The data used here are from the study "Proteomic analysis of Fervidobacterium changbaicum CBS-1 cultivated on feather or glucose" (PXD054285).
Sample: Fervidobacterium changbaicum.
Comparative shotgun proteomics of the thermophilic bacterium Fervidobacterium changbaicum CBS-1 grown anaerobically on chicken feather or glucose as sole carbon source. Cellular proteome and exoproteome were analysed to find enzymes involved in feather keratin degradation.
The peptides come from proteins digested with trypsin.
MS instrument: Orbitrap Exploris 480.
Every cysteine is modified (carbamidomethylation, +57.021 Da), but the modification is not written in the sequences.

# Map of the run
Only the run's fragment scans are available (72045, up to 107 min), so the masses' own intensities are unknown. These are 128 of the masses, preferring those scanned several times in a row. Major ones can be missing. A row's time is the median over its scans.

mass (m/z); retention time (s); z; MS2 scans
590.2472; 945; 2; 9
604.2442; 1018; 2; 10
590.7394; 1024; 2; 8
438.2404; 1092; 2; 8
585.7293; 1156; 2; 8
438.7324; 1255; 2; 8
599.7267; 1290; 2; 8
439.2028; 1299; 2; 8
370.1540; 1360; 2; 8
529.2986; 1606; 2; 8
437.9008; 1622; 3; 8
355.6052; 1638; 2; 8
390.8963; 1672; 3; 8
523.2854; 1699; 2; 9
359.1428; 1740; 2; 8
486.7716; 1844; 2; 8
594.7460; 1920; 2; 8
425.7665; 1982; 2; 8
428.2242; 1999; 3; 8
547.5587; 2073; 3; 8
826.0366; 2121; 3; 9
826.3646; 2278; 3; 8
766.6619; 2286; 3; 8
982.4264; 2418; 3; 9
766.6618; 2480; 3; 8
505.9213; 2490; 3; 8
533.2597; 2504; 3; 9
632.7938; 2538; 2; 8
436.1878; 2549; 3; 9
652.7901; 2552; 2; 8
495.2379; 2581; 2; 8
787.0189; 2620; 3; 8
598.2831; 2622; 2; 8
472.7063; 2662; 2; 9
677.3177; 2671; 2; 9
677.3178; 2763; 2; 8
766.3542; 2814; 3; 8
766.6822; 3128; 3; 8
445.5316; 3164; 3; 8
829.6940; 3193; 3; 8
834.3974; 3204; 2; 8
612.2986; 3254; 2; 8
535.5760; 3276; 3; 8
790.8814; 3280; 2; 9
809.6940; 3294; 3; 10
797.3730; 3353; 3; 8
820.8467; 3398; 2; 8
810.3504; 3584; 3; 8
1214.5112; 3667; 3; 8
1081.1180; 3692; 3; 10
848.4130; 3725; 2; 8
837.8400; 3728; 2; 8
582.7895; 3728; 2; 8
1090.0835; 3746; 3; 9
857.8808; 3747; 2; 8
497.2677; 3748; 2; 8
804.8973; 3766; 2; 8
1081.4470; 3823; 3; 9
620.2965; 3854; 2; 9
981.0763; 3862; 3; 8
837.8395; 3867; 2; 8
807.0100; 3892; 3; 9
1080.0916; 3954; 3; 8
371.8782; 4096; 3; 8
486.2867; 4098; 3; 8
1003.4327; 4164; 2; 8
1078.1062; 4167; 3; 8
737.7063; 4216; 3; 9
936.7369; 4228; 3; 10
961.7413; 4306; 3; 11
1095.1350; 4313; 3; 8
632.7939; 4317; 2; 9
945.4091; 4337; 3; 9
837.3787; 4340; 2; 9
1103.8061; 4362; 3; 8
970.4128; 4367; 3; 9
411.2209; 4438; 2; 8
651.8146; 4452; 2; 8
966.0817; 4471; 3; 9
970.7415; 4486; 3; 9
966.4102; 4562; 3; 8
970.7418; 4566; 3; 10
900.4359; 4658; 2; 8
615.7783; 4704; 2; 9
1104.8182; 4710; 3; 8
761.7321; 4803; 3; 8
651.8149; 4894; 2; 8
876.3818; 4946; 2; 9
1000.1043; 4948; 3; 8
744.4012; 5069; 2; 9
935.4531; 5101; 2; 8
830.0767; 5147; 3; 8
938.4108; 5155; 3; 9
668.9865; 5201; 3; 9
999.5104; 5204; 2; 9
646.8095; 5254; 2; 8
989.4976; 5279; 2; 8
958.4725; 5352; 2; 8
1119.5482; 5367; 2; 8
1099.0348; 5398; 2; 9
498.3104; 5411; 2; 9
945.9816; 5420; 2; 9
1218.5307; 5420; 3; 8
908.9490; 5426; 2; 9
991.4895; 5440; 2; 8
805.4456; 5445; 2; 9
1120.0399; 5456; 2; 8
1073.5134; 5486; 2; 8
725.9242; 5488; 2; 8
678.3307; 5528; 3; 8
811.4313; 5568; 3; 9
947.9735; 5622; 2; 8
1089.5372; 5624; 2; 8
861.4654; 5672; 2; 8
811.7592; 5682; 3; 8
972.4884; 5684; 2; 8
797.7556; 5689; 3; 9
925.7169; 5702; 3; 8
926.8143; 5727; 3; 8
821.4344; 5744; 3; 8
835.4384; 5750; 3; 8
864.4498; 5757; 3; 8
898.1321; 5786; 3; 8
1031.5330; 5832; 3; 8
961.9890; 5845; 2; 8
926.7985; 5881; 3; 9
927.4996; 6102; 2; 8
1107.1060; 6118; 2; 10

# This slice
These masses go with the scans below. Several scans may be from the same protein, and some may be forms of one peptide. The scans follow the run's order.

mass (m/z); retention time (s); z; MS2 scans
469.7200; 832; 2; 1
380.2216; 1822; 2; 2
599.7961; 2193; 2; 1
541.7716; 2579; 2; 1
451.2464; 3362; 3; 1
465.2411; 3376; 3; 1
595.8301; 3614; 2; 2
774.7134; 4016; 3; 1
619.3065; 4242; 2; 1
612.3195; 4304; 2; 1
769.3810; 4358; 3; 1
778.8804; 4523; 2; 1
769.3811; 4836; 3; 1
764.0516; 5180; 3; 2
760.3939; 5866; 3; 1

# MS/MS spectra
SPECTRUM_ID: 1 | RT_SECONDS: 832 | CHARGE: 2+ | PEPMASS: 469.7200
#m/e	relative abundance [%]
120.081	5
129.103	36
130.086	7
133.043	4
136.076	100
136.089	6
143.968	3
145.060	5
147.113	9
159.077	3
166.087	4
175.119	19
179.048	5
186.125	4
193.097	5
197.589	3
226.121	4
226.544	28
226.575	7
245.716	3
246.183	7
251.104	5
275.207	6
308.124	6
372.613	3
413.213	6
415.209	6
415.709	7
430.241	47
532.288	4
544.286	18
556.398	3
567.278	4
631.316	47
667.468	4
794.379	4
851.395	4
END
Assigned peaks:
mz,ion
175.119,y1
430.241,y4
544.286,y5
631.316,y6
794.379,y7
851.395,y8
145.060,b2
308.124,b3
413.213,y4-NH3
159.077,int SA
251.104,int YS
136.076,Y immonium
Top hit: SGYSNPSAR
Chance of being right: 99%
Protein: Uncharacterized protein (CBS1_01000, A0ABX5QQC9)

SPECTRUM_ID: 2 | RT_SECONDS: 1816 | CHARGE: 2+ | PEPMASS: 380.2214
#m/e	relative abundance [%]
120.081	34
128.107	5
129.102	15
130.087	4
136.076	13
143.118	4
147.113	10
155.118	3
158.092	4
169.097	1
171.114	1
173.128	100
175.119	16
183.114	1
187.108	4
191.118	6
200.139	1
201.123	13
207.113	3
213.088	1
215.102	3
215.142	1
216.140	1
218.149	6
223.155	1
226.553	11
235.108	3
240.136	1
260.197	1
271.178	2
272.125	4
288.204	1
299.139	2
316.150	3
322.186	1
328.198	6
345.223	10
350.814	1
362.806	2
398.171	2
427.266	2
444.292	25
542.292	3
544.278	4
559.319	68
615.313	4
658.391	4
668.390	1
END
Assigned peaks:
mz,ion
175.119,y1
288.204,y2
345.223,y3
444.292,y4
559.319,y5
658.391,y6
201.123,b2
316.150,b3
158.092,y1-NH3
271.178,y2-NH3
328.198,y3-NH3
427.266,y4-NH3
542.292,y5-NH3
183.114,b2-H2O
173.128,a2
143.118,int GI-CO
171.114,int GI
187.108,int VD-CO
215.102,int VD
272.125,int DVG
Top hit: TVDVGIR
Chance of being right: 99%
Protein: Uncharacterized protein (CBS1_01000, A0ABX5QQC9)

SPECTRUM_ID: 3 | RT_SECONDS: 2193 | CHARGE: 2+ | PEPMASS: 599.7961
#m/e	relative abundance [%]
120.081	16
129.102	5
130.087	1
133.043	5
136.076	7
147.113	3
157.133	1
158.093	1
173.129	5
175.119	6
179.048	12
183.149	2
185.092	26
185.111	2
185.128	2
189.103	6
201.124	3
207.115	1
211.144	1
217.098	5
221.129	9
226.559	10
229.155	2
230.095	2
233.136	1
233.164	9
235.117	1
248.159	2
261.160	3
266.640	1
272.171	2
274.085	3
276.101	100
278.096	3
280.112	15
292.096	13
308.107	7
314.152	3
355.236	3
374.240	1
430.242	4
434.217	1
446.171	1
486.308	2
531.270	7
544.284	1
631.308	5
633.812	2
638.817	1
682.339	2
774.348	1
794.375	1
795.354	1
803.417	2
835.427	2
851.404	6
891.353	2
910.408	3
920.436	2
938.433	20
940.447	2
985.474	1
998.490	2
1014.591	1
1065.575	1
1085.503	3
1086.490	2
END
Relative to scan 1, the neutral mass is about 260.15 Da heavier. The peaks in common include that scan's y1, y4, y5, y7 and y8.
Assigned peaks:
mz,ion
175.119,y1
430.242,y4
544.284,y5
794.375,y7
851.404,y8
938.433,y9
1085.503,y10
261.160,b2
158.093,y1-NH3
233.164,a2
120.081,F immonium
136.076,Y immonium
Top hit: IFSGYSNPSAR
Chance of being right: 99%
Protein: Uncharacterized protein (CBS1_01000, A0ABX5QQC9)

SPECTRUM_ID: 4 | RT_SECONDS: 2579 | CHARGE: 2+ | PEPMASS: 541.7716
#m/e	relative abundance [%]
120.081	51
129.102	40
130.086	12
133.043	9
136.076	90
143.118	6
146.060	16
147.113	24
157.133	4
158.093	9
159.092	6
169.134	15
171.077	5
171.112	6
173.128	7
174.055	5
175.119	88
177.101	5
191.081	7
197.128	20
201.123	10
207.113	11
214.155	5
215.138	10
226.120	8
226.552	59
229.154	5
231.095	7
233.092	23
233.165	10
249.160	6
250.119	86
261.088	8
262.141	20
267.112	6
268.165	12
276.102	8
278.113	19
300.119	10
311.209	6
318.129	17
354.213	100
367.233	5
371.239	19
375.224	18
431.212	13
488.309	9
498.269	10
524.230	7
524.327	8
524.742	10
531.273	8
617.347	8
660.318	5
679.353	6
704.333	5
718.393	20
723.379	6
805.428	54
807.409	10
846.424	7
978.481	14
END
Assigned peaks:
mz,ion
147.113,y1
262.141,y2
375.224,y3
488.309,y4
617.347,y5
718.393,y6
805.428,y7
278.113,b2
129.102,y1-H2O
130.086,y1-NH3
261.088,b2-NH3
250.119,a2
300.119,int STE-H2O
318.129,int STE
431.212,int STEI
136.076,Y immonium
Top hit: NYSTEILDK
Chance of being right: 60%
Runners-up: NYSTELIDK - 35%
Mass alone cannot separate the I and L versions.
Protein: Serine--tRNA ligase (serS, A0ABX5QU54)

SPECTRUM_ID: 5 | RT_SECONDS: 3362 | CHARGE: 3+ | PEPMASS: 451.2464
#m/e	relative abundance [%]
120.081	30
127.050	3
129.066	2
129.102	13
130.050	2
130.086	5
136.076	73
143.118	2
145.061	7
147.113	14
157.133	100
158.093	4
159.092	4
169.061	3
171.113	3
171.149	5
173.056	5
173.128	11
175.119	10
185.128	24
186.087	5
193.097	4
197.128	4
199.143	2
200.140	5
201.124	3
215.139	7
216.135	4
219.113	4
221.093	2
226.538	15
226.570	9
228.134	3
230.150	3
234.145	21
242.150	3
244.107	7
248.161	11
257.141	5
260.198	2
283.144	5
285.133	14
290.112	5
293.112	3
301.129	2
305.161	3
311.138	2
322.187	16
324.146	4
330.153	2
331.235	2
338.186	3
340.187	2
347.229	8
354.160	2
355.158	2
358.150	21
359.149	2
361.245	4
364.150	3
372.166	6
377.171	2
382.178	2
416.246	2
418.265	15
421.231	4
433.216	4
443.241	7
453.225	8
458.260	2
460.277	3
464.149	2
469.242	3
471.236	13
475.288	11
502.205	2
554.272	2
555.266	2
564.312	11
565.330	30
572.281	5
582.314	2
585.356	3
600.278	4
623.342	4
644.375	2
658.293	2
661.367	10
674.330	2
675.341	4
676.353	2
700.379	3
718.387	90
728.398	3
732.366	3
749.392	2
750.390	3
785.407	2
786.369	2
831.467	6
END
Assigned peaks:
mz,ion
147.113,y1
260.198,y2
331.235,y3
460.277,y4
623.342,y5
338.186,y8+++
469.242,b4
129.102,y1-H2O
130.086,y1-NH3
322.187,b3-H2O
564.312,b5-H2O
340.187,int PEI
364.150,int YEA
120.081,F immonium
136.076,Y immonium
Top hit: KNPEIFYEALK
Chance of being right: 85%
Protein: Serine--tRNA ligase (serS, A0ABX5QU54)

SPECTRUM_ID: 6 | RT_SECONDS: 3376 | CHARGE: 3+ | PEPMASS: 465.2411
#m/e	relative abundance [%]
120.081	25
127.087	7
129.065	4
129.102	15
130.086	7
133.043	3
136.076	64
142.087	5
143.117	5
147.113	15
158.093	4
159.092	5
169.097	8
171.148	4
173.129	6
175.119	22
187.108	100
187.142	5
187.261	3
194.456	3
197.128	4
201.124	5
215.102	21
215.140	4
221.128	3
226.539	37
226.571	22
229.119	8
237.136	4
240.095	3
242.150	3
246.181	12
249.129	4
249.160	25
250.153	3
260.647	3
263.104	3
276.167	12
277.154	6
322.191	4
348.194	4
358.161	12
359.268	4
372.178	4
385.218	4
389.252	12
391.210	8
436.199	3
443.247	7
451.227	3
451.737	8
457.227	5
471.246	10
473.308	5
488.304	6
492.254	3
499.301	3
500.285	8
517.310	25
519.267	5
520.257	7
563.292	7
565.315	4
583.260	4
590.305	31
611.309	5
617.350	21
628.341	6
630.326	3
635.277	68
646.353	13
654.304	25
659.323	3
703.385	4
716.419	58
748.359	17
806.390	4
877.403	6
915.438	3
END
Assigned peaks:
mz,ion
175.119,y1
276.167,y2
389.252,y3
517.310,y4
646.353,y5
391.210,b3
520.257,b4
635.277,b5
748.359,b6
877.403,b7
158.093,y1-NH3
499.301,y4-H2O
500.285,y4-NH3
250.153,y4-H2O++
628.341,y5-H2O
358.161,int EDL
120.081,F immonium
Top hit: RSFEDLEQLTR
Chance of being right: 99%
Protein: Serine--tRNA ligase (serS, A0ABX5QU54)

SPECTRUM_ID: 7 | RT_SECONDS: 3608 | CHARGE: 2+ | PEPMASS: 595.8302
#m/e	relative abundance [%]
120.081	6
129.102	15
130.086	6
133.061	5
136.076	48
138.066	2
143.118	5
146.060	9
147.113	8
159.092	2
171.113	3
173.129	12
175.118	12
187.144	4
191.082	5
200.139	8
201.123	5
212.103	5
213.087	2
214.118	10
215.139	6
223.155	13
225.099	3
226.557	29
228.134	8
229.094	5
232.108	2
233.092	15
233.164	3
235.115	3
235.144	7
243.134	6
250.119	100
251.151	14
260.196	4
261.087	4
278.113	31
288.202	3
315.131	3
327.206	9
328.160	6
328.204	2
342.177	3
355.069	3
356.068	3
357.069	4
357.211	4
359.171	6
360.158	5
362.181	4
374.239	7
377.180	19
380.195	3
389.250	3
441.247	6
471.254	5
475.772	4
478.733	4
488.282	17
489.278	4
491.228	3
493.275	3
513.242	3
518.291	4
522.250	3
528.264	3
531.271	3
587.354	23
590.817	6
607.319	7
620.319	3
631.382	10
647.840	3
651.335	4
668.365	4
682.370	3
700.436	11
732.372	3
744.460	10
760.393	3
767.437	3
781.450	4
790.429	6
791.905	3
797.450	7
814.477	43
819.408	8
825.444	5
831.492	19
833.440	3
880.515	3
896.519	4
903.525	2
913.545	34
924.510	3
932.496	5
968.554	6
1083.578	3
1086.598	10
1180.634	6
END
Assigned peaks:
mz,ion
147.113,y1
260.196,y2
374.239,y3
488.282,y4
587.354,y5
700.436,y6
814.477,y7
913.545,y8
278.113,b2
377.180,b3
491.228,b4
129.102,y1-H2O
130.086,y1-NH3
357.211,y3-NH3
471.254,y4-NH3
797.450,y7-NH3
896.519,y8-NH3
261.087,b2-NH3
359.171,b3-H2O
360.158,b3-NH3
250.119,a2
200.139,int NI-CO
214.118,int VN
228.134,int NI
229.094,int NN
328.160,int VNN
342.177,int NNL
441.247,int NIVN
136.076,Y immonium
Top hit: NYVNIVNNLK
Chance of being right: 60%
Runners-up: NYVNLVNNLK - 35%
Mass alone cannot separate the I and L versions.
Protein: Serine--tRNA ligase (serS, A0ABX5QU54)

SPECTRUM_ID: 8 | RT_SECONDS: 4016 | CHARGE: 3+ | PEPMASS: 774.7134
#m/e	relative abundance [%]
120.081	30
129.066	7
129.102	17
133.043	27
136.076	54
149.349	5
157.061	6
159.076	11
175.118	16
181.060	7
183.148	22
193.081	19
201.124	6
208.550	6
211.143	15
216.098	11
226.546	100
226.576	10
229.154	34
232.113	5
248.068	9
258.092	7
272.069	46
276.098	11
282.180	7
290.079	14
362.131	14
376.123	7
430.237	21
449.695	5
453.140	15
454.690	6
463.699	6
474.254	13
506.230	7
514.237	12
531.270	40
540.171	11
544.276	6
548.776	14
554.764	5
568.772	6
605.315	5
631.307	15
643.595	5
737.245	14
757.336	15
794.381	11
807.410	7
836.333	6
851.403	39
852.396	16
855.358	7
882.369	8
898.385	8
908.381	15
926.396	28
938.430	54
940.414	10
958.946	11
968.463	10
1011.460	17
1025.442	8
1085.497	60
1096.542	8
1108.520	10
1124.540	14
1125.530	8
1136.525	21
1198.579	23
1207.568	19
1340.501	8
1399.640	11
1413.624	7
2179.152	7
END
Against scan 3, the neutral mass is about 1123.54 Da heavier. Shared peaks include that scan's y1, y4, y5, y7, y8, y9 and y10.
Assigned peaks:
mz,ion
175.118,y1
430.237,y4
544.276,y5
631.307,y6
794.381,y7
851.403,y8
938.430,y9
1085.497,y10
1198.579,y11
807.410,b7
1011.460,b9
506.230,b9++
1124.540,b10
1096.542,a10
120.081,F immonium
136.076,Y immonium
Top hit: M(ox)KPITYGM(ox)GLIFSGYSNPSAR
Chance of being right: 99%
Protein: Uncharacterized protein (CBS1_01000, A0ABX5QQC9)

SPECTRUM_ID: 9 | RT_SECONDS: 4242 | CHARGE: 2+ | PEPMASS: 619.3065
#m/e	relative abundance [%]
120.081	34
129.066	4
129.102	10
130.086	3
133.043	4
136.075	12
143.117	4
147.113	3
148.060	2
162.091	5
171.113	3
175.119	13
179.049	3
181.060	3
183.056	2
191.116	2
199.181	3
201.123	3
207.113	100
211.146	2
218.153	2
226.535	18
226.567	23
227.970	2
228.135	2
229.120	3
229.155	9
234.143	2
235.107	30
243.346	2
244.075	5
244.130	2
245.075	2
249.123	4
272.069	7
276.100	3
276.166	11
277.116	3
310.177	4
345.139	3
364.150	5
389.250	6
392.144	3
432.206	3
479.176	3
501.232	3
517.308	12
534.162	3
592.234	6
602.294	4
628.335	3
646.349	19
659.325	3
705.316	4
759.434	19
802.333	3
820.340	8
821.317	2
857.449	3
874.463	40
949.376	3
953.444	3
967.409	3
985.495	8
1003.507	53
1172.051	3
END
Compared with scan 6, the neutral mass is about 156.10 Da lighter. Shared peaks include scan 6's y1, y2, y3, y4 and y5. Shifted by that mass: scan 6's b3 to 235.107 (b2 here), b4 to 364.150 (b3 here), b5 to 479.176 (b4 here).
Assigned peaks:
mz,ion
175.119,y1
276.166,y2
389.250,y3
517.308,y4
646.349,y5
759.434,y6
874.463,y7
1003.507,y8
235.107,b2
364.150,b3
479.176,b4
628.335,y5-H2O
985.495,y8-H2O
207.113,a2
201.123,int DL-CO
229.120,int DL
245.075,int ED
249.123,int FE-CO
277.116,int FE
392.144,int FED
120.081,F immonium
Top hit: SFEDLEQLTR
Chance of being right: 99%
Protein: Serine--tRNA ligase (serS, A0ABX5QU54)

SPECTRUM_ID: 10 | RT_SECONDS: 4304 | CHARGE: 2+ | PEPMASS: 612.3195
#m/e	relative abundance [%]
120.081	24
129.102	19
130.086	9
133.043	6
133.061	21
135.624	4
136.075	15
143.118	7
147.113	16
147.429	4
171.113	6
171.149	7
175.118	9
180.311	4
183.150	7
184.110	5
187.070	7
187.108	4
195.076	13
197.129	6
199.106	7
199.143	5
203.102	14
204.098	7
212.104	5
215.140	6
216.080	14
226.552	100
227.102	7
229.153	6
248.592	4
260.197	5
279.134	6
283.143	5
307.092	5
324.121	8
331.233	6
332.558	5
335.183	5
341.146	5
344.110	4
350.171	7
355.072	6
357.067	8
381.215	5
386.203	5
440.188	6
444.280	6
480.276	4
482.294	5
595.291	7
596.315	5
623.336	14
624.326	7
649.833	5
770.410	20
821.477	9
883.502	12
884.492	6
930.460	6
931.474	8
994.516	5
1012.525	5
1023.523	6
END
Compared with scan 5, this peptide measures about 128.09 Da lighter. The peaks in common include that scan's y1, y2, y3 and y5. Shifted by that mass: scan 5's b4 to 341.146 (b3 here).
Assigned peaks:
mz,ion
147.113,y1
260.197,y2
331.233,y3
623.336,y5
770.410,y6
883.502,y7
1012.525,y8
212.104,b2
341.146,b3
129.102,y1-H2O
130.086,y1-NH3
994.516,y8-H2O
195.076,b2-NH3
324.121,b3-NH3
184.110,a2
120.081,F immonium
136.075,Y immonium
Top hit: NPEIFYEALK
Chance of being right: 99%
Protein: Serine--tRNA ligase (serS, A0ABX5QU54)

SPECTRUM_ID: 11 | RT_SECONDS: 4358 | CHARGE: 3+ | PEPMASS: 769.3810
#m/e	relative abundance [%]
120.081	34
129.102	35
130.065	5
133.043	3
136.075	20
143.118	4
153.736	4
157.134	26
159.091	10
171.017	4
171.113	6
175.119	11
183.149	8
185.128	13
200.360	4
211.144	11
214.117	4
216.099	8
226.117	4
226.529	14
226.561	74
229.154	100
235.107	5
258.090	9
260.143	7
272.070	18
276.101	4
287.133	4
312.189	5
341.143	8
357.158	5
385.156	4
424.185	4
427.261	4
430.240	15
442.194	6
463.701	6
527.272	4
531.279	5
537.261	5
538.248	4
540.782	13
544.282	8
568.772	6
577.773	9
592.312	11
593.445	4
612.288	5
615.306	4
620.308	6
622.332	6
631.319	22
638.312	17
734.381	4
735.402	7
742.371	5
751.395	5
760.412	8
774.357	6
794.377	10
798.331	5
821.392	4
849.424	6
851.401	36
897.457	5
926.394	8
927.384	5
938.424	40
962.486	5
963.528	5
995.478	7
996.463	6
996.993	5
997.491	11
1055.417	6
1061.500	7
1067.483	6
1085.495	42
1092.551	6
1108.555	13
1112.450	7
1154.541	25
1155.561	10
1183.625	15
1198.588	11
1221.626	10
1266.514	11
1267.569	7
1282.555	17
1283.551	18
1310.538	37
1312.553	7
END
Relative to scan 8, this peptide measures about 16.00 Da lighter. Shared peaks include scan 8's y4, y5, y6, y7, y8, y9, y10 and y11. Shifted by that mass: that scan's b9 to 995.478, b10 to 1108.555.
Assigned peaks:
mz,ion
175.119,y1
430.240,y4
544.282,y5
631.319,y6
794.377,y7
851.401,y8
938.424,y9
1085.495,y10
1198.588,y11
260.143,b2
734.381,b6
995.478,b9
1108.555,b10
1221.626,b11
1067.483,y10-H2O
312.189,int PIT
120.081,F immonium
136.075,Y immonium
Top hit: MKPITYGM(ox)GLIFSGYSNPSAR
Chance of being right: 98%
Protein: Uncharacterized protein (CBS1_01000, A0ABX5QQC9)

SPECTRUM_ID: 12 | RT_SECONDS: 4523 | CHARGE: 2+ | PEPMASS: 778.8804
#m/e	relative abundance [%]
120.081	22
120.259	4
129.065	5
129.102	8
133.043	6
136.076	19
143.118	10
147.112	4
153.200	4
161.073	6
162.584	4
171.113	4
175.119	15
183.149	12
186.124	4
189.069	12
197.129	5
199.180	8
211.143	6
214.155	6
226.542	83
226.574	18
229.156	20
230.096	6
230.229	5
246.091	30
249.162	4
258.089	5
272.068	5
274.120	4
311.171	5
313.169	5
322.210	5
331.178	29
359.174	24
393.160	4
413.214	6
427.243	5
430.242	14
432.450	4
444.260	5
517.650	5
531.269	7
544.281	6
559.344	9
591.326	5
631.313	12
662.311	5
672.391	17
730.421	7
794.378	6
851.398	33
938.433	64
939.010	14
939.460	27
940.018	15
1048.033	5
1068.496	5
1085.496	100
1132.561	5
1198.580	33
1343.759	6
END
Against scan 3, this peptide measures about 358.17 Da heavier. Shared peaks include that scan's y1, y4, y5, y7, y8, y9 and y10.
Assigned peaks:
mz,ion
175.119,y1
430.242,y4
544.281,y5
631.313,y6
794.378,y7
851.398,y8
938.433,y9
1085.496,y10
1198.580,y11
189.069,b2
246.091,b3
359.174,b4
413.214,y4-NH3
161.073,a2
331.178,a4
143.118,int GL-CO
171.113,int GL
120.081,F immonium
136.076,Y immonium
Top hit: GMGLIFSGYSNPSAR
Chance of being right: 99%
Protein: Uncharacterized protein (CBS1_01000, A0ABX5QQC9)

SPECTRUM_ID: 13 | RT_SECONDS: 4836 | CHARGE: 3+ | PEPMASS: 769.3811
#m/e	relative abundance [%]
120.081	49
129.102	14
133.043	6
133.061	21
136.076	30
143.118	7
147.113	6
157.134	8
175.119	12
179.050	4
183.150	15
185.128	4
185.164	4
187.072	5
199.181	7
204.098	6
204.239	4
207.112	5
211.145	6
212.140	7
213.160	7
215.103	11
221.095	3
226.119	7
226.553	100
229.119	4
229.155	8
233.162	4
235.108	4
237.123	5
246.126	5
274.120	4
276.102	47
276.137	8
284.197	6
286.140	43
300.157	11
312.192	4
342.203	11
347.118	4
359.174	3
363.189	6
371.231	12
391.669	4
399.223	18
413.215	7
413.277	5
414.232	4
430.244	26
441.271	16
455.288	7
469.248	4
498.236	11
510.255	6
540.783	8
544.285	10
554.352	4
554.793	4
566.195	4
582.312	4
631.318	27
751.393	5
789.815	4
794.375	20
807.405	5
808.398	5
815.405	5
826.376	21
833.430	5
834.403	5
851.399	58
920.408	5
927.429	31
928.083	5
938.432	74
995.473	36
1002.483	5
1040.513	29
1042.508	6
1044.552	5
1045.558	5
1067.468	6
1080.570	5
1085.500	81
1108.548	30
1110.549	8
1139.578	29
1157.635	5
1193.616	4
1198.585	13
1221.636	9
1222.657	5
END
The same precursor as scan 11, but 8 min later. A modification may sit on another residue here, which would move the fragments between the two sites. Recurring here: scan 11's y1, y4, y5, y6, y7, y8, y10 and y11.
Assigned peaks:
mz,ion
175.119,y1
430.244,y4
544.285,y5
631.318,y6
794.375,y7
851.399,y8
1085.500,y10
1198.585,y11
276.137,b2
807.405,b7
938.432,b8
995.473,b9
498.236,b9++
1108.548,b10
1221.636,b11
413.215,y4-NH3
207.112,y4-NH3++
920.408,y9-H2O
212.140,b2-CH4SO
469.248,b4-NH3
1044.552,b10-CH4SO
1157.635,b11-CH4SO
183.150,int PI-CO
211.145,int PI
235.108,int FS
284.197,int GLI
312.192,int PIT
359.174,int GMGL
120.081,F immonium
136.076,Y immonium
1045.558,b10-CH4SO iso1
Top hit: M(ox)KPITYGMGLIFSGYSNPSAR
Chance of being right: 98%
Protein: Uncharacterized protein (CBS1_01000, A0ABX5QQC9)
Looks chimeric with: VDAIVLTGGMAFSEK, 2+, precursor 769.40. Ions: y1 147.113, b2 215.103, b3 286.140, y3 363.189, b4 399.223, y4 510.255, y8 826.376, y9 927.429, y10 1040.513, y11 1139.578

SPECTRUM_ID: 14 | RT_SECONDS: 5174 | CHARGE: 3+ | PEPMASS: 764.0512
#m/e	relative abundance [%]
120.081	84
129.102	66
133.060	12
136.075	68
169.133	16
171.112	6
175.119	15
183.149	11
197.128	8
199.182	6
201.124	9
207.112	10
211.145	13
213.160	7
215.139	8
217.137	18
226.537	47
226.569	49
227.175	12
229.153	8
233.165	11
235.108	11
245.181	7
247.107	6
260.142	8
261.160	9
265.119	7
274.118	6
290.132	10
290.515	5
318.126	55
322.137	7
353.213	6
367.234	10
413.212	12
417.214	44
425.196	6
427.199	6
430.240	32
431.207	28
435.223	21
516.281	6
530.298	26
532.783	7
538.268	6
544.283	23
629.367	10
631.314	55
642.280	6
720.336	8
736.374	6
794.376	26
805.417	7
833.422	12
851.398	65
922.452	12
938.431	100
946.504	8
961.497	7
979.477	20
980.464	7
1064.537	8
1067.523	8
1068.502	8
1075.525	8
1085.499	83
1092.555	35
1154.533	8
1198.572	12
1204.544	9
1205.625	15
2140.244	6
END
Against scan 11, the neutral mass is about 15.99 Da lighter. Shared peaks include that scan's y1, y4, y5, y6, y7, y8, y9 and y10. Moved by the same mass: scan 11's b9 to 979.477, b10 to 1092.555.
Assigned peaks:
mz,ion
175.119,y1
430.240,y4
544.283,y5
631.314,y6
794.376,y7
851.398,y8
938.431,y9
1085.499,y10
260.142,b2
922.452,b8
979.477,b9
1092.555,b10
413.212,y4-NH3
207.112,y4-NH3++
1075.525,b10-NH3
538.268,b10-NH3++
171.112,int GL
183.149,int PI-CO
197.128,int IT-H2O
199.182,int LI-CO
211.145,int PI
215.139,int IT
227.175,int LI
233.165,int IF-CO
235.108,int FS
247.107,int TY-H2O
261.160,int IF
265.119,int TY
322.137,int TYG
435.223,int ITYG
120.081,F immonium
136.075,Y immonium
Top hit: MKPITYGMGLIFSGYSNPSAR
Chance of being right: 99%
Protein: Uncharacterized protein (CBS1_01000, A0ABX5QQC9)

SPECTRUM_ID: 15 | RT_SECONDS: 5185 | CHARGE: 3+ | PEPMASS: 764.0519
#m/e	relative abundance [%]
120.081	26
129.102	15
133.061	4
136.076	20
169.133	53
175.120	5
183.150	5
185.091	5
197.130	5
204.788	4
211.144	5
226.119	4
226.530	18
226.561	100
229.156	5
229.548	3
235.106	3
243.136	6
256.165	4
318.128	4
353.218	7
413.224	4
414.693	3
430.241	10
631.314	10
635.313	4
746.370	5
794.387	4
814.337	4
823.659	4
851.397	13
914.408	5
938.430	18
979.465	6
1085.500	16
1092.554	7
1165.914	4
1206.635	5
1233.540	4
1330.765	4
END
The same precursor as scan 14 and at about the same time. Recurring here: scan 14's b9, b10, y1, y4, y6, y8, y9 and y10.
Assigned peaks:
mz,ion
175.120,y1
430.241,y4
631.314,y6
851.397,y8
938.430,y9
1085.500,y10
979.465,b9
1092.554,b10
120.081,F immonium
136.076,Y immonium
Top hit: MKPITYGMGLIFSGYSNPSAR
Chance of being right: 90%
Protein: Uncharacterized protein (CBS1_01000, A0ABX5QQC9)

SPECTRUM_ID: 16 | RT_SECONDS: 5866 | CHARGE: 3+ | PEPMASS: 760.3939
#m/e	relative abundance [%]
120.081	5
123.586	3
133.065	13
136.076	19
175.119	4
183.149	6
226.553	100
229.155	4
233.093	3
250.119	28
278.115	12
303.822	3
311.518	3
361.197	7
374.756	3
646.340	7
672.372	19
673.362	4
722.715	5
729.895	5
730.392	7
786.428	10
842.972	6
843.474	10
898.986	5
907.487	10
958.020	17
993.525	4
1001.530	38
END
Assigned peaks:
mz,ion
175.119,y1
361.197,y2
646.340,y4
672.372,y10++
729.895,y11++
786.428,y12++
842.972,y13++
907.487,y14++
958.020,y15++
1001.530,y16++
278.115,b2
898.986,y14-NH3++
250.119,a2
136.076,Y immonium
730.392,y11++ iso1
843.474,y13++ iso1
Top hit: NYSTEILDKIVELDREWR
Chance of being right: 99%
Protein: Serine--tRNA ligase (serS, A0ABX5QU54)

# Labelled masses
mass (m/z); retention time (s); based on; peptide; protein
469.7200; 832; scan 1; SGYSNPSAR; Uncharacterized protein (A0ABX5QQC9)
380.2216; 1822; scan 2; TVDVGIR; Uncharacterized protein (A0ABX5QQC9)
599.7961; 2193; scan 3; IFSGYSNPSAR; Uncharacterized protein (A0ABX5QQC9)
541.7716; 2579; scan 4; NYSTEILDK (I or L uncertain); serS
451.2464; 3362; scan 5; KNPEIFYEALK; serS
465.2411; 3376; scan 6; RSFEDLEQLTR; serS
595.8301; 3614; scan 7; NYVNIVNNLK (I or L uncertain); serS
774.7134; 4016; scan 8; M(ox)KPITYGM(ox)GLIFSGYSNPSAR; Uncharacterized protein (A0ABX5QQC9)
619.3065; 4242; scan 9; SFEDLEQLTR; serS
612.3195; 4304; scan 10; NPEIFYEALK; serS
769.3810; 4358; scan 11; MKPITYGM(ox)GLIFSGYSNPSAR; Uncharacterized protein (A0ABX5QQC9)
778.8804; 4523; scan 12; GMGLIFSGYSNPSAR; Uncharacterized protein (A0ABX5QQC9)
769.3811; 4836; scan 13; M(ox)KPITYGMGLIFSGYSNPSAR; Uncharacterized protein (A0ABX5QQC9)
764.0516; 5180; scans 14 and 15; MKPITYGMGLIFSGYSNPSAR; Uncharacterized protein (A0ABX5QQC9)
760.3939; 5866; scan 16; NYSTEILDKIVELDREWR; serS

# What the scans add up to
- Scans 1, 2, 3, 8, 11, 12, 13, 14 and 15: 5 peptides of Uncharacterized protein (CBS1_01000, A0ABX5QQC9). These scans cover residues 107-134 of its 390 residues.
- Scans 4, 5, 6, 7, 9, 10 and 16: 7 peptides of Serine--tRNA ligase (serS, A0ABX5QU54). These scans cover residues 9-19, 22-49 and 295-305 of its 426 residues.